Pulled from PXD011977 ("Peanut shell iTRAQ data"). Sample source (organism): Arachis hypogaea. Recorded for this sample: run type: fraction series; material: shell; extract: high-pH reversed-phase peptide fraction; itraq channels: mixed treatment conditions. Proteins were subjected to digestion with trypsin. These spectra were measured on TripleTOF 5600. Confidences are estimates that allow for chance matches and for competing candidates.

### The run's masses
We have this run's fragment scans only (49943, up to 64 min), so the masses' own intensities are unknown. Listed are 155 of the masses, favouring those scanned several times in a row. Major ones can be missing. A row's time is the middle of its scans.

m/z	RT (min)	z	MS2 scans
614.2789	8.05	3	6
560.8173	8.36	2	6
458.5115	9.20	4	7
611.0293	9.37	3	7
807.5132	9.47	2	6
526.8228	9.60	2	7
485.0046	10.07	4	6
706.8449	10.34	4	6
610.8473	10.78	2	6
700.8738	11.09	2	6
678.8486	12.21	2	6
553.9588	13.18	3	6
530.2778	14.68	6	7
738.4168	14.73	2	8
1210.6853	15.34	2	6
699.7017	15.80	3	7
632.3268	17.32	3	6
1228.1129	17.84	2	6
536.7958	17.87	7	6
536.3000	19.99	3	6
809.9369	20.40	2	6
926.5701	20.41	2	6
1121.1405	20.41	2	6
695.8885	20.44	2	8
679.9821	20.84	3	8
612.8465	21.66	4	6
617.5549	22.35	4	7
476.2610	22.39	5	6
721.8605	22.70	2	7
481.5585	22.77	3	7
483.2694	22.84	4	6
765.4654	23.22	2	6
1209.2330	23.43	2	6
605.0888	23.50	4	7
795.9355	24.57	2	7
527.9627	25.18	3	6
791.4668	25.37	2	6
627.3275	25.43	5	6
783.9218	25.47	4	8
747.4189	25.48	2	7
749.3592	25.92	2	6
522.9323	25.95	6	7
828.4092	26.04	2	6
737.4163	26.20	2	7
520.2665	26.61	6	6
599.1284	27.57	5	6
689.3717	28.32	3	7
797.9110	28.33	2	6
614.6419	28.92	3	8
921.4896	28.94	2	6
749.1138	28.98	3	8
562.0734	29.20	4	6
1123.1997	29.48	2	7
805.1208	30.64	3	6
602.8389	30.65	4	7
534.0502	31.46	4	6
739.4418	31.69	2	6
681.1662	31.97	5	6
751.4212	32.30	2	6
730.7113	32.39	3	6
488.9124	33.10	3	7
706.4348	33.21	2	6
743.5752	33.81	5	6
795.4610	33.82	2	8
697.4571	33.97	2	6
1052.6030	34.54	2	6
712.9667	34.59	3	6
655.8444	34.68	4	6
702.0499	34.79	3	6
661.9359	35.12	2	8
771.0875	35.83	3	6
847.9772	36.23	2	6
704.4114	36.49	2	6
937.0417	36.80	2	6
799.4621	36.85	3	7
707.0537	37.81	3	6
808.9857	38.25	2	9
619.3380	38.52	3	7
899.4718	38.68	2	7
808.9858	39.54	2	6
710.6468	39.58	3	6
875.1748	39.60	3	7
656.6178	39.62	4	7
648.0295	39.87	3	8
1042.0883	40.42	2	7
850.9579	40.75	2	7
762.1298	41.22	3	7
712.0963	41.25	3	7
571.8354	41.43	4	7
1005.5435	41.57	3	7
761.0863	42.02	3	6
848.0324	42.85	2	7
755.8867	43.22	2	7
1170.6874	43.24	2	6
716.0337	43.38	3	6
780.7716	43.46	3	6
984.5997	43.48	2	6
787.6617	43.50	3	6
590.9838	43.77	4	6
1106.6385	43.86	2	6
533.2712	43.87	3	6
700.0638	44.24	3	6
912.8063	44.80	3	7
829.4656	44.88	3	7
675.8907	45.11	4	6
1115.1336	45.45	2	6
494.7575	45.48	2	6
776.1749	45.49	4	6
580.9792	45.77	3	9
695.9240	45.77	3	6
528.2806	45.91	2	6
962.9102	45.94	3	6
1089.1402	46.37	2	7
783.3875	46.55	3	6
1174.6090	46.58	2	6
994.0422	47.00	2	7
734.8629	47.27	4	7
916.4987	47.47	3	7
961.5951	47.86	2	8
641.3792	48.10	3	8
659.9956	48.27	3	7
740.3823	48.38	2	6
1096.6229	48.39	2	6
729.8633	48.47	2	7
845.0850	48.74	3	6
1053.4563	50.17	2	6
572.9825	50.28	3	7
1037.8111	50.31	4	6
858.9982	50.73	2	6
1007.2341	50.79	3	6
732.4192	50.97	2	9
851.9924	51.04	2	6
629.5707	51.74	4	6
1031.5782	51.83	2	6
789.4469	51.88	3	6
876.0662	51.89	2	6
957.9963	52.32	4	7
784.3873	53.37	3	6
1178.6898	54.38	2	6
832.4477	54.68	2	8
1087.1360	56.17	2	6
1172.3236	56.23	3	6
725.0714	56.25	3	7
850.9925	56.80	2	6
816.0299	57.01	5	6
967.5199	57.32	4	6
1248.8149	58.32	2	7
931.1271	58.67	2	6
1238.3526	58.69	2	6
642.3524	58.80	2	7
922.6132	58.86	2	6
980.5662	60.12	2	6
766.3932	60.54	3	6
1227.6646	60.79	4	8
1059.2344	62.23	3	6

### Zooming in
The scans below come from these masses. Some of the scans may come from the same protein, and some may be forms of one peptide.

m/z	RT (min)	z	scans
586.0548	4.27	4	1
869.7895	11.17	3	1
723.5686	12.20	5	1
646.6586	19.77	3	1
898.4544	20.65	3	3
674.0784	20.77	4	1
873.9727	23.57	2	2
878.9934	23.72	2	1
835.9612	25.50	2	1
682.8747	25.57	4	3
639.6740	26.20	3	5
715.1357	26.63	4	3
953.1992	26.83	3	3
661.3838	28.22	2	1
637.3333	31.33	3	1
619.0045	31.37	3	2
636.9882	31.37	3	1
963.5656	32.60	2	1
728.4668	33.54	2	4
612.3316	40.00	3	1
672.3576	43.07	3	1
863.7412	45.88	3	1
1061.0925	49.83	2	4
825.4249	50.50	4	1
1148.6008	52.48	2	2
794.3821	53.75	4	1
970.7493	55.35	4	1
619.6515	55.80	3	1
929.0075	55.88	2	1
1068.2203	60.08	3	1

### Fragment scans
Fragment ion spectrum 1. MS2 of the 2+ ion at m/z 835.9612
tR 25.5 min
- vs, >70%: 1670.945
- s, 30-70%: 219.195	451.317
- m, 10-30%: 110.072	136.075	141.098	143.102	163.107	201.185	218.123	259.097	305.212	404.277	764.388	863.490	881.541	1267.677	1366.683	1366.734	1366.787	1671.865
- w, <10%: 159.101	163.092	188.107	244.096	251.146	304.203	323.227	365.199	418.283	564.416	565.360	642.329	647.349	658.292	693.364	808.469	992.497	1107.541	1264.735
Identified fragments: y1 451.317, y4 808.469, b1 404.277, b4 764.388, b6 992.497, tag ion 305.212
Candidates:
1. [+304.2054]-VC[+57.0215]EAVEDLK[+304.2054]: 99%
Protein: UspA domain-containing protein (Ahy_A03g016709, A0A445E443)

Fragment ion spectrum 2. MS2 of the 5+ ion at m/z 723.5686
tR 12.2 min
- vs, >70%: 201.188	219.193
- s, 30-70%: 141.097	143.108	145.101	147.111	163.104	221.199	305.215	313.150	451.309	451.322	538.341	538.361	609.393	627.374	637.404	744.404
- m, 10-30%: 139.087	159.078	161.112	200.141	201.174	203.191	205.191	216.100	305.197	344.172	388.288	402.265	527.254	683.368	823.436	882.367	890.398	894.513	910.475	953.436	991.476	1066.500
Identified fragments: y1 451.322, y2 538.341, y3 609.393, y3++ 305.197, y6 910.475, b1 402.265, b3 627.374, tag ion 305.215
Candidates:
1. [+304.2054]-PPQNTGAEFGK[+304.2054]PTNVDQQDAGEDASK[+304.2054]: 60%
2. none of these: 40%
Protein: Peroxisomal membrane protein PEX14 (Ahy_A09g046426, A0A445BPS1), if the peptide is right

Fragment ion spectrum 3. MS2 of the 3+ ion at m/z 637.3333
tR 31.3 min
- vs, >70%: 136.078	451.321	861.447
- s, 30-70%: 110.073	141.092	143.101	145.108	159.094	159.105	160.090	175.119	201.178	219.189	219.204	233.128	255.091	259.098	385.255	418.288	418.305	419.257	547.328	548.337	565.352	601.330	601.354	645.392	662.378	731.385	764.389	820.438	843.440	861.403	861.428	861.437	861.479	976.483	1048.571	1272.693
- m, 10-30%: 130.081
Identified fragments: y1 175.119, y3 385.255, y5 601.330, y6 764.389, y7 861.447, y8 976.483, b2 547.328, b3 662.378, b5 820.438, y7-H2O 843.440, b4-H2O 731.385, immonium Y 136.078, b2 isotope 548.337
Candidates:
1. [+304.2054]-LEDSAIDPYSELPR with an M+1 precursor: 99%
Protein: Uncharacterized protein (Ahy_A01g003830, A0A445ETY4)

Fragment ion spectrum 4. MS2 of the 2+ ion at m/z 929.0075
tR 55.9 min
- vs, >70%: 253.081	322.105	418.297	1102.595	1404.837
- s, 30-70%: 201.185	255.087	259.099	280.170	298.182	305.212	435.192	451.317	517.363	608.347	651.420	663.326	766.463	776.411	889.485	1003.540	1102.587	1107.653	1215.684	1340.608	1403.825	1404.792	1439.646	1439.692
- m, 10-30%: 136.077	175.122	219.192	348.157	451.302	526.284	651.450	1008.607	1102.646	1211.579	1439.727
Identified fragments: y1 175.122, y11 1211.579, y12 1340.608, y13 1439.692, b1 418.297, b2 517.363, tag ion 305.212
Candidates:
1. [+304.2054]-LVEELEAMGFSTAR: 90%
Protein: UBA domain-containing protein (Ahy_B03g061739, A0A444ZRV1)

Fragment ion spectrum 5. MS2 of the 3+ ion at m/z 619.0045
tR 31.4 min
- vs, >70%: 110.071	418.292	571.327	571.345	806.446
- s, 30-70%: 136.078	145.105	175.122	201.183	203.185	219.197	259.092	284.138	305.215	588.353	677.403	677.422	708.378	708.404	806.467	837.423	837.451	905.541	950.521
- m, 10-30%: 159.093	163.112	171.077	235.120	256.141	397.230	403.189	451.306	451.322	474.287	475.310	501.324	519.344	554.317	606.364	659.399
Identified fragments: y1 175.122, y3 474.287, y4 571.327, y5 708.404, y6 837.423, y7 950.521, b1 418.292, b2 519.344, b4 677.422, b5 806.446, b6 905.541, y4-NH3 554.317, b4-H2O 659.399, internal HP 235.120, internal PW 284.138, immonium H 110.071, immonium W 159.093, tag ion 305.215
Candidates:
1. [+304.2054]-ITSAEVLEHPWIR: 99%
Protein: non-specific serine/threonine protein kinase (Ahy_A04g021220, A0A445DJR0)

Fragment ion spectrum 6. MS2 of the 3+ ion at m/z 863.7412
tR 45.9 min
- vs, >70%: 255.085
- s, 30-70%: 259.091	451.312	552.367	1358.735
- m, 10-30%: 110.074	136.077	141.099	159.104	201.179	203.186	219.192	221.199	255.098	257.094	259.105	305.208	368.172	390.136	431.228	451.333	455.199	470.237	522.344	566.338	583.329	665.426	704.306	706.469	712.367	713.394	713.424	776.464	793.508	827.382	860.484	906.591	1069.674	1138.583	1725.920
Identified fragments: y1 451.312, y2 566.338, y3 713.424, y4 860.484
Candidates:
1. [+42.0106]-ASNPPFQLEDQTDEDFFDK[+304.2054]: 60%
2. none of these: 40%
Protein: Protein transport protein sec16 (Ahy_A01g002871, A0A445ES44), if the peptide is right

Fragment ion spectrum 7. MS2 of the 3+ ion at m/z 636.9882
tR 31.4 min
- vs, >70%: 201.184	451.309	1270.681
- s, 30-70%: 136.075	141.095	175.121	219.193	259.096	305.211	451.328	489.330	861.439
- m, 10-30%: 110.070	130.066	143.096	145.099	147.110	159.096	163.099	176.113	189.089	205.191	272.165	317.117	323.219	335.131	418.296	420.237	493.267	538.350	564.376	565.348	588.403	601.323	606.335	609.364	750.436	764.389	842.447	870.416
Identified fragments: y1 175.121, y2 272.165, y5 601.323, y6 764.389, y7 861.439, b1 418.296, immonium Y 136.075, tag ion 305.211
Candidates:
1. [+304.2054]-LEDSAIDPYSELPR: 80%
2. none of these: 20%
Protein: Uncharacterized protein (Ahy_A01g003830, A0A445ETY4), if the peptide is right

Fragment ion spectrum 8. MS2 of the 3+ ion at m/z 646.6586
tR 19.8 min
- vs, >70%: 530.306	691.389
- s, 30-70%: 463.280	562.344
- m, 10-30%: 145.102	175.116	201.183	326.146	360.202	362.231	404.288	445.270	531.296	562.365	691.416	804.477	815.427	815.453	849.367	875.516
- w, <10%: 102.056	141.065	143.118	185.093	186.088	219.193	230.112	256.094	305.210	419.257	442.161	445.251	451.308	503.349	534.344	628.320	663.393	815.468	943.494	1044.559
Identified fragments: y1 175.116, y3 360.202, b1 404.288, b2 503.349, immonium E 102.056, tag ion 305.210
Candidates:
1. [+304.2054]-VVSEEQLSAAEMGQR: 55%
2. none of these: 45%
Protein: BSD domain-containing protein (Ahy_B04g069127, A0A444ZBT0), if the peptide is right

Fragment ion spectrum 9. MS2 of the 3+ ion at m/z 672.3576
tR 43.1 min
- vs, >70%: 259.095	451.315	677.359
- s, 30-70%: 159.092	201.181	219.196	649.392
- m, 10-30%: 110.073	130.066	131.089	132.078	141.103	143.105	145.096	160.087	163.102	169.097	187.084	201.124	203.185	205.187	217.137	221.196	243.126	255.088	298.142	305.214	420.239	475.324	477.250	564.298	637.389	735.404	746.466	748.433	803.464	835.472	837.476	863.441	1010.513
Identified fragments: y1 451.315, y2 637.389, y4 837.476, b1 420.239, b3 564.298, b4 677.359, b5 863.441, b6 1010.513, y3-H2O 748.433, immonium W 159.092
Candidates:
1. [+304.2054]-DSGLWFAPAEWK[+304.2054]: 85%
2. none of these: 15%
Protein: glucan endo-1,3-beta-D-glucosidase (Ahy_A10g047304, A0A445B271)

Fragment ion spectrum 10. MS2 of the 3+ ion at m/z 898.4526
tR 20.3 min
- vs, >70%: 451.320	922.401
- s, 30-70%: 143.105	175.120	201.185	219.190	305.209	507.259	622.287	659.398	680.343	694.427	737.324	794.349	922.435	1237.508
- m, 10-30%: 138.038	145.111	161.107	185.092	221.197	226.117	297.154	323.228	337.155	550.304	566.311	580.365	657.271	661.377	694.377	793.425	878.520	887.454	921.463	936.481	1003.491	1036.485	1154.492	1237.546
Identified fragments: y1 451.320, y2 580.365, y5 878.520, b3 622.287, b4 737.324, b5 794.349, b6 922.401, b8 1154.492, b9-H2O 1237.546
Candidates:
1. [+304.2054]-SDN[+0.9840]DGQMTTVTTMQAINEK[+304.2054]: 85%
2. none of these: 15%
Protein: Ras GTPase-activating protein-binding protein (Ahy_B01g056636, A0A445AZ83)

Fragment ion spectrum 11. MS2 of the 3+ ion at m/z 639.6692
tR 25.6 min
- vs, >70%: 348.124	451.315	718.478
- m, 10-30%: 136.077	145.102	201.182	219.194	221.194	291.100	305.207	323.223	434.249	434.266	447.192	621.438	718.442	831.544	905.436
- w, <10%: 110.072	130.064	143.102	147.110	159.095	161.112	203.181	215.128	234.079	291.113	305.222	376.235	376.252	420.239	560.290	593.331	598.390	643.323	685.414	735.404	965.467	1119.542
Identified fragments: y1 451.315, y2 598.390, y3 685.414, b1 434.249, b5 905.436, b7 1119.542
Candidates:
1. [+304.2054]-EINEDVDLSFK[+304.2054]: 85%
2. none of these: 15%
Protein: Clp R domain-containing protein (Ahy_A05g023880, A0A445D4R1)

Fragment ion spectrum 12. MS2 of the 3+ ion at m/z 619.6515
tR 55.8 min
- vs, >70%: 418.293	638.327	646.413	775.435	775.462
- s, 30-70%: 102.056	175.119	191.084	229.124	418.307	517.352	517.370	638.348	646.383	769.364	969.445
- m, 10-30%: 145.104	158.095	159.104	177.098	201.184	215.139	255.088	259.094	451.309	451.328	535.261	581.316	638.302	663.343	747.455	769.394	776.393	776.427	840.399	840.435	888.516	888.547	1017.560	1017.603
The same neutral mass as scan 4, in a different charge state and at about the same time. Recurring here: that scan's b1, b2 and y1.
Identified fragments: y1 175.119, y6 638.327, y7 769.364, y8 840.399, y9 969.445, b1 418.293, b2 517.370, b3 646.413, b4 775.462, b5 888.547, b6 1017.560, y1-NH3 158.095, a4 747.455, internal EE 259.094, immonium E 102.056
Candidates:
1. [+304.2054]-LVEELEAMGFSTAR: 99%
Protein: UBA domain-containing protein (Ahy_B03g061739, A0A444ZRV1)

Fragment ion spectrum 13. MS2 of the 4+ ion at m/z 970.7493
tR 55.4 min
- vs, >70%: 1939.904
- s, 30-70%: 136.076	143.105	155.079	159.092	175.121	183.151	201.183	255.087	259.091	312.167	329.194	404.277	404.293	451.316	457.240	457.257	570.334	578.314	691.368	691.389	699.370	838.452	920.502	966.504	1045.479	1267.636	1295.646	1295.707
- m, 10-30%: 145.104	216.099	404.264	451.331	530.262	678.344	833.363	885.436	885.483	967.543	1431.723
Identified fragments: y1 175.121, y3 329.194, y5 457.257, y6 570.334, y7 699.370, y8 885.436, y12 1267.636, b3 578.314, b4 691.389, b5 838.452, b6 966.504, b10 1295.646, y3-NH3 312.167, immonium Y 136.076, immonium W 159.092
Candidates:
1. [+304.2054]-SEGLFQSQGGPIIMSQIENEYGPVEWEIGAPGR: 90%
Protein: Beta-galactosidase (Ahy_B03g065704, A0A445A266)

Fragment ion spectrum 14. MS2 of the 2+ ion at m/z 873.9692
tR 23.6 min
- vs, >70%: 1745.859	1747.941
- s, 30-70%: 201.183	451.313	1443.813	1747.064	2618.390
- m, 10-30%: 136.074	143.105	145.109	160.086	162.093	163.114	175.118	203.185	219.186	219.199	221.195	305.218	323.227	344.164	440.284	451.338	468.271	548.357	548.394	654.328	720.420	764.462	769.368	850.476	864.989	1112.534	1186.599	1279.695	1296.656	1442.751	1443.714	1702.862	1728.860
Identified fragments: y1 451.313, y4 764.462, y9 1279.695, b1 468.271, b3 654.328, b4 769.368, b7 1112.534, b9 1296.656, a1 440.284, prec-H2O++ 864.989, immonium Y 136.074
Candidates:
1. [+304.2054]-YGEDLTELAK[+304.2054]: 99%
Protein: Jacalin-type lectin domain-containing protein (Ahy_B04g073188, A0A444ZPU9)

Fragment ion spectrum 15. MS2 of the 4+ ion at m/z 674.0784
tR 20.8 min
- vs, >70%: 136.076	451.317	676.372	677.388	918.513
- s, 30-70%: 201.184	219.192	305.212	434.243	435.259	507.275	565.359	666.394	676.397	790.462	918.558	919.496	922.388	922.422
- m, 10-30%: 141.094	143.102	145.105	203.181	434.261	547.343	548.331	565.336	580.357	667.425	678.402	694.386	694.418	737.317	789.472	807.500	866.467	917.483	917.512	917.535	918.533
Same neutral mass as scan 10, at another charge and at about the same time. Shared peaks include that scan's b4, b6, y1 and y2.
Identified fragments: y1 451.317, y2 580.357, y4 807.500, b2 507.275, b4 737.317, b6 922.422, y3-H2O 676.397, y3-NH3 677.388, y4-H2O 789.472, y4-NH3 790.462, tag ion 305.212
Candidates:
1. [+304.2054]-SDN[+0.9840]DGQMTTVTTMQAINEK[+304.2054]: 70%
2. none of these: 30%
Protein: Ras GTPase-activating protein-binding protein (Ahy_B01g056636, A0A445AZ83), if the peptide is right

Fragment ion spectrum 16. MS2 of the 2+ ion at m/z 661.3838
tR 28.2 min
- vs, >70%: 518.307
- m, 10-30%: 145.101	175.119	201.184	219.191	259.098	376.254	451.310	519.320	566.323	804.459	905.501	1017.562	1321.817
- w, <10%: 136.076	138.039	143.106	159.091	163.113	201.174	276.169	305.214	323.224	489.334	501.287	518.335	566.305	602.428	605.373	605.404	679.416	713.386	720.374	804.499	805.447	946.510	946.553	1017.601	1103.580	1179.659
Identified fragments: y1 175.119, y4 518.307, y6 720.374, y8 946.553, b1 376.254, b2 489.334, b3 602.428, b5 804.499, y4-NH3 501.287, tag ion 305.214
Candidates:
1. [+304.2054]-ALLSDPVFR: 95%
Protein: L-ascorbate peroxidase (Ahy_A03g016822, A0A445E4E5)

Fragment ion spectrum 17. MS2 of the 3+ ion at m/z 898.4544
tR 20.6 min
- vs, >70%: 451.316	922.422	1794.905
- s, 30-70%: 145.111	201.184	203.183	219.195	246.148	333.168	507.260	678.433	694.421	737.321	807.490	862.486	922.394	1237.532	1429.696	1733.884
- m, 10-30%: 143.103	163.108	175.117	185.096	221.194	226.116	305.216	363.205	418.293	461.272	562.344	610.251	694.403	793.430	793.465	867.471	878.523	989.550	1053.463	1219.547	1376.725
The same precursor as scan 10 and at about the same time. The peaks in common include scan 10's b4, b6, y1 and y5.
Identified fragments: y1 451.316, y3 694.403, y4 807.490, y5 878.523, b4 737.321, b6 922.394, b7 1053.463, y2-H2O 562.344, y6-NH3 989.550, b9-H2O 1237.532
Candidates:
1. [+304.2054]-SDN[+0.9840]DGQMTTVTTMQAINEK[+304.2054]: 85%
2. none of these: 15%
Protein: Ras GTPase-activating protein-binding protein (Ahy_B01g056636, A0A445AZ83)

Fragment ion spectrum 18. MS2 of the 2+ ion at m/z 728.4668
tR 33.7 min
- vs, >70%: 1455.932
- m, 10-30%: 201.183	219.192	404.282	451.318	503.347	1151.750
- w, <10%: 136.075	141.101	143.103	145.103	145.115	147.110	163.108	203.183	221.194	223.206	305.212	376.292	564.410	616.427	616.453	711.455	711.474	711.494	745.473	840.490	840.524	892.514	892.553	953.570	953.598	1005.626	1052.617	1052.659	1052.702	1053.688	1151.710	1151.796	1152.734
Identified fragments: y1 451.318, y2 564.410, y3 711.474, y4 840.524, y5 953.598, y6 1052.659, b1 404.282, b2 503.347, b3 616.427, b4 745.473, b5 892.553, b6 1005.626, a1 376.292, prec 1455.932, tag ion 305.212
Candidates:
1. [+304.2054]-VVIEFIK[+304.2054]: 50%
2. [+304.2054]-VVIEFLK[+304.2054]: 50%
Protein: Nucleoside phosphorylase domain-containing protein (Ahy_B10g104911, A0A444X720)

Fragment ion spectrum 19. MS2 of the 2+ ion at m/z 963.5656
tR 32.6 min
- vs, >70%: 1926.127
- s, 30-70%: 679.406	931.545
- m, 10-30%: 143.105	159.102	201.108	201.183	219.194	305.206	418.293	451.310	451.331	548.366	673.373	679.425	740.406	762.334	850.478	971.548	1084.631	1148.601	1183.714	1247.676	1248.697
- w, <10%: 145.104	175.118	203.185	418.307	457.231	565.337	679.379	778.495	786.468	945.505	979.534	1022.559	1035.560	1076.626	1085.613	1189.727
Identified fragments: y1 451.310, y3 679.406, y4 778.495, y7 1076.626, y8 1189.727, b1 418.293, b2 565.337, b5 850.478, b7 1035.560, b9 1247.676, b7-CH4SO 971.548, b8-CH4SO 1084.631, prec-CH4SO++ 931.545
Candidates:
1. [+304.2054]-LM[+15.9949]GDLGQIVPMK[+304.2054]: 99%
Protein: NAD-dependent epimerase/dehydratase domain-containing protein (Ahy_B02g058827, A0A445AFH3)

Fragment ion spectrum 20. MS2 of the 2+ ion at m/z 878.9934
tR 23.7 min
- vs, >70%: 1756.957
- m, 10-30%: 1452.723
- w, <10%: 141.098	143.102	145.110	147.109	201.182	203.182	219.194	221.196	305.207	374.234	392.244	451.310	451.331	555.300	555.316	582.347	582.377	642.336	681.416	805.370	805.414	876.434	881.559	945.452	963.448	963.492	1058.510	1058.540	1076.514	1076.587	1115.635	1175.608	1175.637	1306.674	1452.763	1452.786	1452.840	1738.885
Identified fragments: y1 451.310, y2 582.347, y3 681.416, y5 881.559, y7 1115.635, b1 392.244, b2 555.300, b3 642.336, b4 805.414, b5 876.434, b6 963.448, b8 1175.637, b9 1306.674, b6-H2O 945.452, b7-H2O 1058.540, prec 1756.957
Candidates:
1. [+304.2054]-SYSYASIVMK[+304.2054]: 99%
Protein: Ras GTPase-activating protein-binding protein (Ahy_B01g056636, A0A445AZ83)

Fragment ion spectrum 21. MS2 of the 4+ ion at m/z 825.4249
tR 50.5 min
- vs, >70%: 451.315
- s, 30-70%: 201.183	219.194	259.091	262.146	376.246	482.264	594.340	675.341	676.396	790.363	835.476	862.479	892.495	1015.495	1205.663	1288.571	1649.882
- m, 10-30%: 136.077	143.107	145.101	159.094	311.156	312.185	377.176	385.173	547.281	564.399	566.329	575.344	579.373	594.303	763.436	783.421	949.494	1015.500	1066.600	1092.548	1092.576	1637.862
Identified fragments: y2 262.146, y3 377.176, y5 547.281, y6 675.341, y7 790.363, y9 1015.495, y12 1288.571, b1 376.246, b5 835.476, b6 892.495, b8 1092.576, b9 1205.663, a3 566.329, immonium Y 136.077
Candidates:
1. [+304.2054]-AM[+15.9949]ALQGAEILFYPTAIGSEPQDQGLDSR: 90%
Protein: N-carbamoylputrescine amidase (Ahy_B02g060947, A0A445AJN7)

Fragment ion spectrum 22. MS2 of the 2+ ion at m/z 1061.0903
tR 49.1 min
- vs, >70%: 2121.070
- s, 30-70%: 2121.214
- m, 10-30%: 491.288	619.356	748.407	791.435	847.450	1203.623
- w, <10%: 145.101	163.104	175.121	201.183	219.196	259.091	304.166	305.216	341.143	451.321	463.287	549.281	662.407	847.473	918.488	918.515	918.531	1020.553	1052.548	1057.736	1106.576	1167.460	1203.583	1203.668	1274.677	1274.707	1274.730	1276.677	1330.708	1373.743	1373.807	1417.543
Identified fragments: y1 175.121, y5 662.407, y6 791.435, y9 1106.576, y10 1203.623, y11 1274.677, y12 1373.743, b1 491.288, b2 619.356, b3 748.407, b4 847.450, b5 918.488, b9 1330.708, prec-NH3++ 1052.548
Candidates:
1. [+304.2054]-WQEVAPSIDENLFIR: 99%
Protein: FAD-binding PCMH-type domain-containing protein (Ahy_B03g062117, A0A444ZT41)

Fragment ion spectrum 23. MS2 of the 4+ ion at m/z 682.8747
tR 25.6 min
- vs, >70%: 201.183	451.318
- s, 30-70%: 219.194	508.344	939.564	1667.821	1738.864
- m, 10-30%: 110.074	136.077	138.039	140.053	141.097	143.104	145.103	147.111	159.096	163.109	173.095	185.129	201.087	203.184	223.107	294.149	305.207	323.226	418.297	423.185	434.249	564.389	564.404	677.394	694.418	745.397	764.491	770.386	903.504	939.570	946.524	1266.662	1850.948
Identified fragments: y1 451.318, y2 564.404, y4 764.491, b3 939.570, b6 1266.662, b9++ 770.386, b10 1667.821, b11 1738.864, y10-H2O++ 694.418
Candidates:
1. [+304.2054]-SK[+304.2054]DPN[+0.9840]DGSEQALLAELK[+304.2054]: 90%
Protein: Glutathione S-transferase (Ahy_B09g099553, A0A444XU46)

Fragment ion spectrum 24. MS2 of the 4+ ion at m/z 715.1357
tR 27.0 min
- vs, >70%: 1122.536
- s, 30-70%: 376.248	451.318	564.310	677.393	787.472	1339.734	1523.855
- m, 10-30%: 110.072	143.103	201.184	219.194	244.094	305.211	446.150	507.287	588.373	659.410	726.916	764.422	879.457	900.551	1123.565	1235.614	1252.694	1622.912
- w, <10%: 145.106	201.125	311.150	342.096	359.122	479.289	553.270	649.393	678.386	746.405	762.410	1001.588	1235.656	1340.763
Identified fragments: y1 451.318, y2 588.373, y3 659.410, y5 787.472, y6 900.551, y7 1001.588, y10 1252.694, y11 1339.734, y12++ 726.916, y13 1523.855, y14 1622.912, b1 376.248, b2 507.287, b3 564.310, b4 677.393, b5 764.422, b6 879.457, b8 1122.536, b9 1235.614, y10-NH3 1235.656, b5-H2O 746.405, a2 479.289, a4 649.393, internal SDQD 446.150, immonium H 110.072, tag ion 305.211
Candidates:
1. [+304.2054]-AMGLSDQDIVALSGGHTLGAAHK[+304.2054]: 99%
Protein: L-ascorbate peroxidase (Ahy_A03g016822, A0A445E4E5)

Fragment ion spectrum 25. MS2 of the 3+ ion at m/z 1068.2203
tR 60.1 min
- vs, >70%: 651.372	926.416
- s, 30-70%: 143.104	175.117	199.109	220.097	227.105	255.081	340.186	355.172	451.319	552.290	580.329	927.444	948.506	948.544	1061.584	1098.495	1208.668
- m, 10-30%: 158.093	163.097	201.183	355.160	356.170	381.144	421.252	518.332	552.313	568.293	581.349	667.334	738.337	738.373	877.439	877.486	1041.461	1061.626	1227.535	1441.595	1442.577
Identified fragments: y1 175.117, y3 421.252, y4 552.290, y5 667.334, y6 738.373, y8 926.416, y9 1041.461, y11 1227.535, y13 1441.595, b2 580.329, b3 651.372, b5 877.486, b6 948.506, b7 1061.584, b8 1208.668, y1-NH3 158.093, internal PEL 340.186, internal PELID 568.293
Candidates:
1. [+304.2054]-FQAPEALFTPELIDVEGDGMADMVFR: 99%
Protein: Actin-related protein 2 (Ahy_A06g029641, A0A444YSH9)

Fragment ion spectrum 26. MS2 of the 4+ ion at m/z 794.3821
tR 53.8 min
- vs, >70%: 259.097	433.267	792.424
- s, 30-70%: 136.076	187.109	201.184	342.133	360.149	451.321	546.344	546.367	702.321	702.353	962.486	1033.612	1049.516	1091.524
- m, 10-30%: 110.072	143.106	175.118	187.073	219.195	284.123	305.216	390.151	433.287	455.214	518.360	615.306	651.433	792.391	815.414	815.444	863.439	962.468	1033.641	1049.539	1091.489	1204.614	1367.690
Identified fragments: y1 175.118, y5 615.306, y6 702.321, y7 815.414, y8 962.486, y9 1091.524, y10 1204.614, y11 1367.690, b1 433.267, b4 792.424, b7 1049.516, a2 518.360, immonium H 110.072, immonium Y 136.076
Candidates:
1. [+304.2054]-QLMDAADVDGN[+0.9840]GSIDYIEFISATMHR: 60%
2. [+304.2054]-QLMDAADVDGNGSIDYIEFISATMHR with an M+1 precursor: 30%
Protein: non-specific serine/threonine protein kinase (Ahy_A04g021220, A0A445DJR0)

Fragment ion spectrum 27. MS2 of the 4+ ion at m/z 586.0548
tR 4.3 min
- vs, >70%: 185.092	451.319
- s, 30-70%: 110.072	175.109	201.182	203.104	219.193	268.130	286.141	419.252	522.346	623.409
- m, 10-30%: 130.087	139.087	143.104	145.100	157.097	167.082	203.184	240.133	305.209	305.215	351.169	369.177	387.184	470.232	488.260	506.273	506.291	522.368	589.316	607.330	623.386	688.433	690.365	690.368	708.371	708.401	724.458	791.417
Identified fragments: y1 451.319, y2 522.346, y3 623.409, y4 724.458, b1 419.252, b2 506.291, b3 607.330, b4 708.371, b3-H2O 589.316, b4-H2O 690.368, b5-H2O 791.417, tag ion 305.209
Candidates:
1. [+304.2054]-NSTTTTTTTTTTTTTAK[+304.2054]: 99%
Protein: RNA helicase (Ahy_A01g004232, A0A445EVK0)

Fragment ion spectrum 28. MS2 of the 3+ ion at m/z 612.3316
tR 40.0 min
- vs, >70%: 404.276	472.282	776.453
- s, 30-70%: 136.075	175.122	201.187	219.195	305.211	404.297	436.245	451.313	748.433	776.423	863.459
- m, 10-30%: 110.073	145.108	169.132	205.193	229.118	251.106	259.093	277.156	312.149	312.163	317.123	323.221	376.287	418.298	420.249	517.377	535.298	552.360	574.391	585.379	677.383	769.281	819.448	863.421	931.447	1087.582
Identified fragments: y1 175.122, y4 472.282, y5 585.379, y6 748.433, y7 863.459, b1 404.276, b3 574.391, b5 776.453, b8 1087.582, a1 376.287, immonium Y 136.075, tag ion 305.211
Candidates:
1. [+304.2054]-VLGSDPVDYLVTPR: 99%
Protein: Protein TRIGALACTOSYLDIACYLGLYCEROL 1, chloroplastic (Ahy_A03g010278, A0A445DM49)

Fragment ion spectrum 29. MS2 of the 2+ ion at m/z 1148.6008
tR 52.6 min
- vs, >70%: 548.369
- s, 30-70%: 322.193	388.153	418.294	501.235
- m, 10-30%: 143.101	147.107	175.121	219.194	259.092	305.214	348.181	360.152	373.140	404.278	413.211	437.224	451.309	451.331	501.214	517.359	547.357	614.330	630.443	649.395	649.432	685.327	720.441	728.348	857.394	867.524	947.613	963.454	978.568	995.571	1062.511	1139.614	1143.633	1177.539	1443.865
Identified fragments: y8 963.454, y9 1062.511, y10 1177.539, b1 418.294, b2 517.359, b3 630.443, b6 947.613
Candidates:
1. [+304.2054]-IVIGLFGDDVPQ[+0.9840]TAENFR: 60%
2. [+304.2054]-IVIGLFGDDVPQTAEN[+0.9840]FR: 30%
Protein: peptidylprolyl isomerase (Ahy_A09g041695, A0A445BDL3)

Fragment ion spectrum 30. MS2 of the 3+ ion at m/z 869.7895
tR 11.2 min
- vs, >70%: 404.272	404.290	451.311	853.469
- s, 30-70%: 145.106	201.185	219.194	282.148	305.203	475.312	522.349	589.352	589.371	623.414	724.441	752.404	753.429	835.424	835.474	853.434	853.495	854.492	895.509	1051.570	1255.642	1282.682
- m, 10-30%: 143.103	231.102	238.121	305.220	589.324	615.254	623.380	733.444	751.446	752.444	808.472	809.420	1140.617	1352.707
Identified fragments: y1 451.311, y2 522.349, y3 623.414, y5 808.472, y6 895.509, y9 1140.617, y10 1255.642, b2 475.312, b3 589.352, b5 853.469, b7 1051.570, b10 1352.707, y4-H2O 733.444, b5-H2O 835.474
Candidates:
1. [+304.2054]-VANYTPTTEADSGTSGQTAK[+304.2054]: 99%
Protein: Nucleoporin autopeptidase (Ahy_B05g075683, A0A444Z1T3)

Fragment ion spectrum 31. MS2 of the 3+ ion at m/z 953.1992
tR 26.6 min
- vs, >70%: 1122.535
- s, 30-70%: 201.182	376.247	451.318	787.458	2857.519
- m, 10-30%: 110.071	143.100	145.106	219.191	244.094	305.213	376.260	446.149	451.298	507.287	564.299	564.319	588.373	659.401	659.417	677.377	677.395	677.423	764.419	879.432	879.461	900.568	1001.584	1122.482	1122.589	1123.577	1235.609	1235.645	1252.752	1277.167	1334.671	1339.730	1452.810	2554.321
The same neutral mass as scan 24, in a different charge state and at about the same time. Recurring here: scan 24's b9, y1, y2, y3, y5, y6, y7 and y11.
Identified fragments: y1 451.318, y2 588.373, y3 659.417, y5 787.458, y6 900.568, y7 1001.584, y11 1339.730, y12 1452.810, b1 376.247, b2 507.287, b3 564.319, b4 677.395, b5 764.419, b6 879.461, b8 1122.535, b9 1235.609, b10 1334.671, prec 2857.519, internal SDQD 446.149, immonium H 110.071, tag ion 305.213
Candidates:
1. [+304.2054]-AMGLSDQDIVALSGGHTLGAAHK[+304.2054]: 99%
Protein: L-ascorbate peroxidase (Ahy_A03g016822, A0A445E4E5)

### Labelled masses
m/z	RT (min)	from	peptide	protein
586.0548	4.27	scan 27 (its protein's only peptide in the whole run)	[+304.2054]-NSTTTTTTTTTTTTTAK[+304.2054]	RNA helicase (A0A445EVK0) (rests on one peptide)
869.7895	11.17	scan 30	[+304.2054]-VANYTPTTEADSGTSGQTAK[+304.2054]	Nucleoporin autopeptidase (A0A444Z1T3)
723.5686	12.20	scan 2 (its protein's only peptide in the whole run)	[+304.2054]-PPQNTGAEFGK[+304.2054]PTNVDQQDAGEDASK[+304.2054] (uncertain)	Peroxisomal membrane protein PEX14 (A0A445BPS1), if the peptide is right (rests on one peptide)
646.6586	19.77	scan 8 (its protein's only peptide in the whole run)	[+304.2054]-VVSEEQLSAAEMGQR (uncertain)	BSD domain-containing protein (A0A444ZBT0), if the peptide is right (rests on one peptide)
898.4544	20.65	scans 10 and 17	[+304.2054]-SDN[+0.9840]DGQMTTVTTMQAINEK[+304.2054]	Ras GTPase-activating protein-binding protein (A0A445AZ83)
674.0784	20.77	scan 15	[+304.2054]-SDN[+0.9840]DGQMTTVTTMQAINEK[+304.2054] (uncertain)	Ras GTPase-activating protein-binding protein (A0A445AZ83), if the peptide is right
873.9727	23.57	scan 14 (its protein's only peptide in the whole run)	[+304.2054]-YGEDLTELAK[+304.2054]	Jacalin-type lectin domain-containing protein (A0A444ZPU9) (rests on one peptide)
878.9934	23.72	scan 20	[+304.2054]-SYSYASIVMK[+304.2054]	Ras GTPase-activating protein-binding protein (A0A445AZ83)
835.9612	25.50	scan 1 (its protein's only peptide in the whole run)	[+304.2054]-VC[+57.0215]EAVEDLK[+304.2054]	UspA domain-containing protein (A0A445E443) (rests on one peptide)
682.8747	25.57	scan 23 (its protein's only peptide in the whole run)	[+304.2054]-SK[+304.2054]DPN[+0.9840]DGSEQALLAELK[+304.2054]	Glutathione S-transferase (A0A444XU46) (rests on one peptide)
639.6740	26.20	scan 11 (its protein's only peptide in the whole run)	[+304.2054]-EINEDVDLSFK[+304.2054]	Clp R domain-containing protein (A0A445D4R1) (rests on one peptide)
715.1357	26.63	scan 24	[+304.2054]-AMGLSDQDIVALSGGHTLGAAHK[+304.2054]	L-ascorbate peroxidase (A0A445E4E5)
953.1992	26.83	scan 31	[+304.2054]-AMGLSDQDIVALSGGHTLGAAHK[+304.2054]	L-ascorbate peroxidase (A0A445E4E5)
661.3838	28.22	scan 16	[+304.2054]-ALLSDPVFR	L-ascorbate peroxidase (A0A445E4E5)
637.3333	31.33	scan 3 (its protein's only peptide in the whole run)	[+304.2054]-LEDSAIDPYSELPR with an M+1 precursor	Uncharacterized protein (A0A445ETY4) (rests on one peptide)
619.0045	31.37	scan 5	[+304.2054]-ITSAEVLEHPWIR	non-specific serine/threonine protein kinase (A0A445DJR0)
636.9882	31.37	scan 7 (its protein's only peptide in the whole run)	[+304.2054]-LEDSAIDPYSELPR (uncertain)	Uncharacterized protein (A0A445ETY4), if the peptide is right (rests on one peptide)
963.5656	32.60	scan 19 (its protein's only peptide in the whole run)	[+304.2054]-LM[+15.9949]GDLGQIVPMK[+304.2054]	NAD-dependent epimerase/dehydratase domain-containing protein (A0A445AFH3) (rests on one peptide)
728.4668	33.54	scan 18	[+304.2054]-VVIEFIK[+304.2054] (I or L uncertain)	Nucleoside phosphorylase domain-containing protein (A0A444X720)
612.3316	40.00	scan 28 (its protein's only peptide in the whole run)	[+304.2054]-VLGSDPVDYLVTPR	Protein TRIGALACTOSYLDIACYLGLYCEROL 1, chloroplastic (A0A445DM49) (rests on one peptide)
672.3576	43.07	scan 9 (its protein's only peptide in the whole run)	[+304.2054]-DSGLWFAPAEWK[+304.2054]	glucan endo-1,3-beta-D-glucosidase (A0A445B271) (rests on one peptide)
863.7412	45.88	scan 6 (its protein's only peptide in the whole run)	[+42.0106]-ASNPPFQLEDQTDEDFFDK[+304.2054] (uncertain)	Protein transport protein sec16 (A0A445ES44), if the peptide is right (rests on one peptide)
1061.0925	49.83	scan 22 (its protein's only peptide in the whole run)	[+304.2054]-WQEVAPSIDENLFIR	FAD-binding PCMH-type domain-containing protein (A0A444ZT41) (rests on one peptide)
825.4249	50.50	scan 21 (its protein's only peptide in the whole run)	[+304.2054]-AM[+15.9949]ALQGAEILFYPTAIGSEPQDQGLDSR	N-carbamoylputrescine amidase (A0A445AJN7) (rests on one peptide)
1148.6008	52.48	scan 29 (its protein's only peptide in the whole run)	[+304.2054]-IVIGLFGDDVPQ[+0.9840]TAENFR (site uncertain)	peptidylprolyl isomerase (A0A445BDL3) (rests on one peptide)
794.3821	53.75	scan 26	[+304.2054]-QLMDAADVDGN[+0.9840]GSIDYIEFISATMHR (uncertain)	non-specific serine/threonine protein kinase (A0A445DJR0)
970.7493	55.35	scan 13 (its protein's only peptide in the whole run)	[+304.2054]-SEGLFQSQGGPIIMSQIENEYGPVEWEIGAPGR	Beta-galactosidase (A0A445A266) (rests on one peptide)
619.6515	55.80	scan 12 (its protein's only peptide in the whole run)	[+304.2054]-LVEELEAMGFSTAR	UBA domain-containing protein (A0A444ZRV1) (rests on one peptide)
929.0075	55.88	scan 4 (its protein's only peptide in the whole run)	[+304.2054]-LVEELEAMGFSTAR	UBA domain-containing protein (A0A444ZRV1) (rests on one peptide)
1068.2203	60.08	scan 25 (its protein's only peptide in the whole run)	[+304.2054]-FQAPEALFTPELIDVEGDGMADMVFR	Actin-related protein 2 (A0A444YSH9) (rests on one peptide)

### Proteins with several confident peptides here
- Scans 5 and 26: 2 peptides of non-specific serine/threonine protein kinase (Ahy_A04g021220, A0A445DJR0). These scans cover residues 334-346 and 431-456 of its 535 residues.
- Scans 10, 17 and 20: 2 peptides of Ras GTPase-activating protein-binding protein (Ahy_B01g056636, A0A445AZ83). These scans cover residues 49-67 and 234-243 of its 465 residues. Scan 15 may belong here too.
- Scans 16, 24 and 31: 2 peptides of L-ascorbate peroxidase (Ahy_A03g016822, A0A445E4E5). These scans cover residues 148-170 and 210-218 of its 357 residues.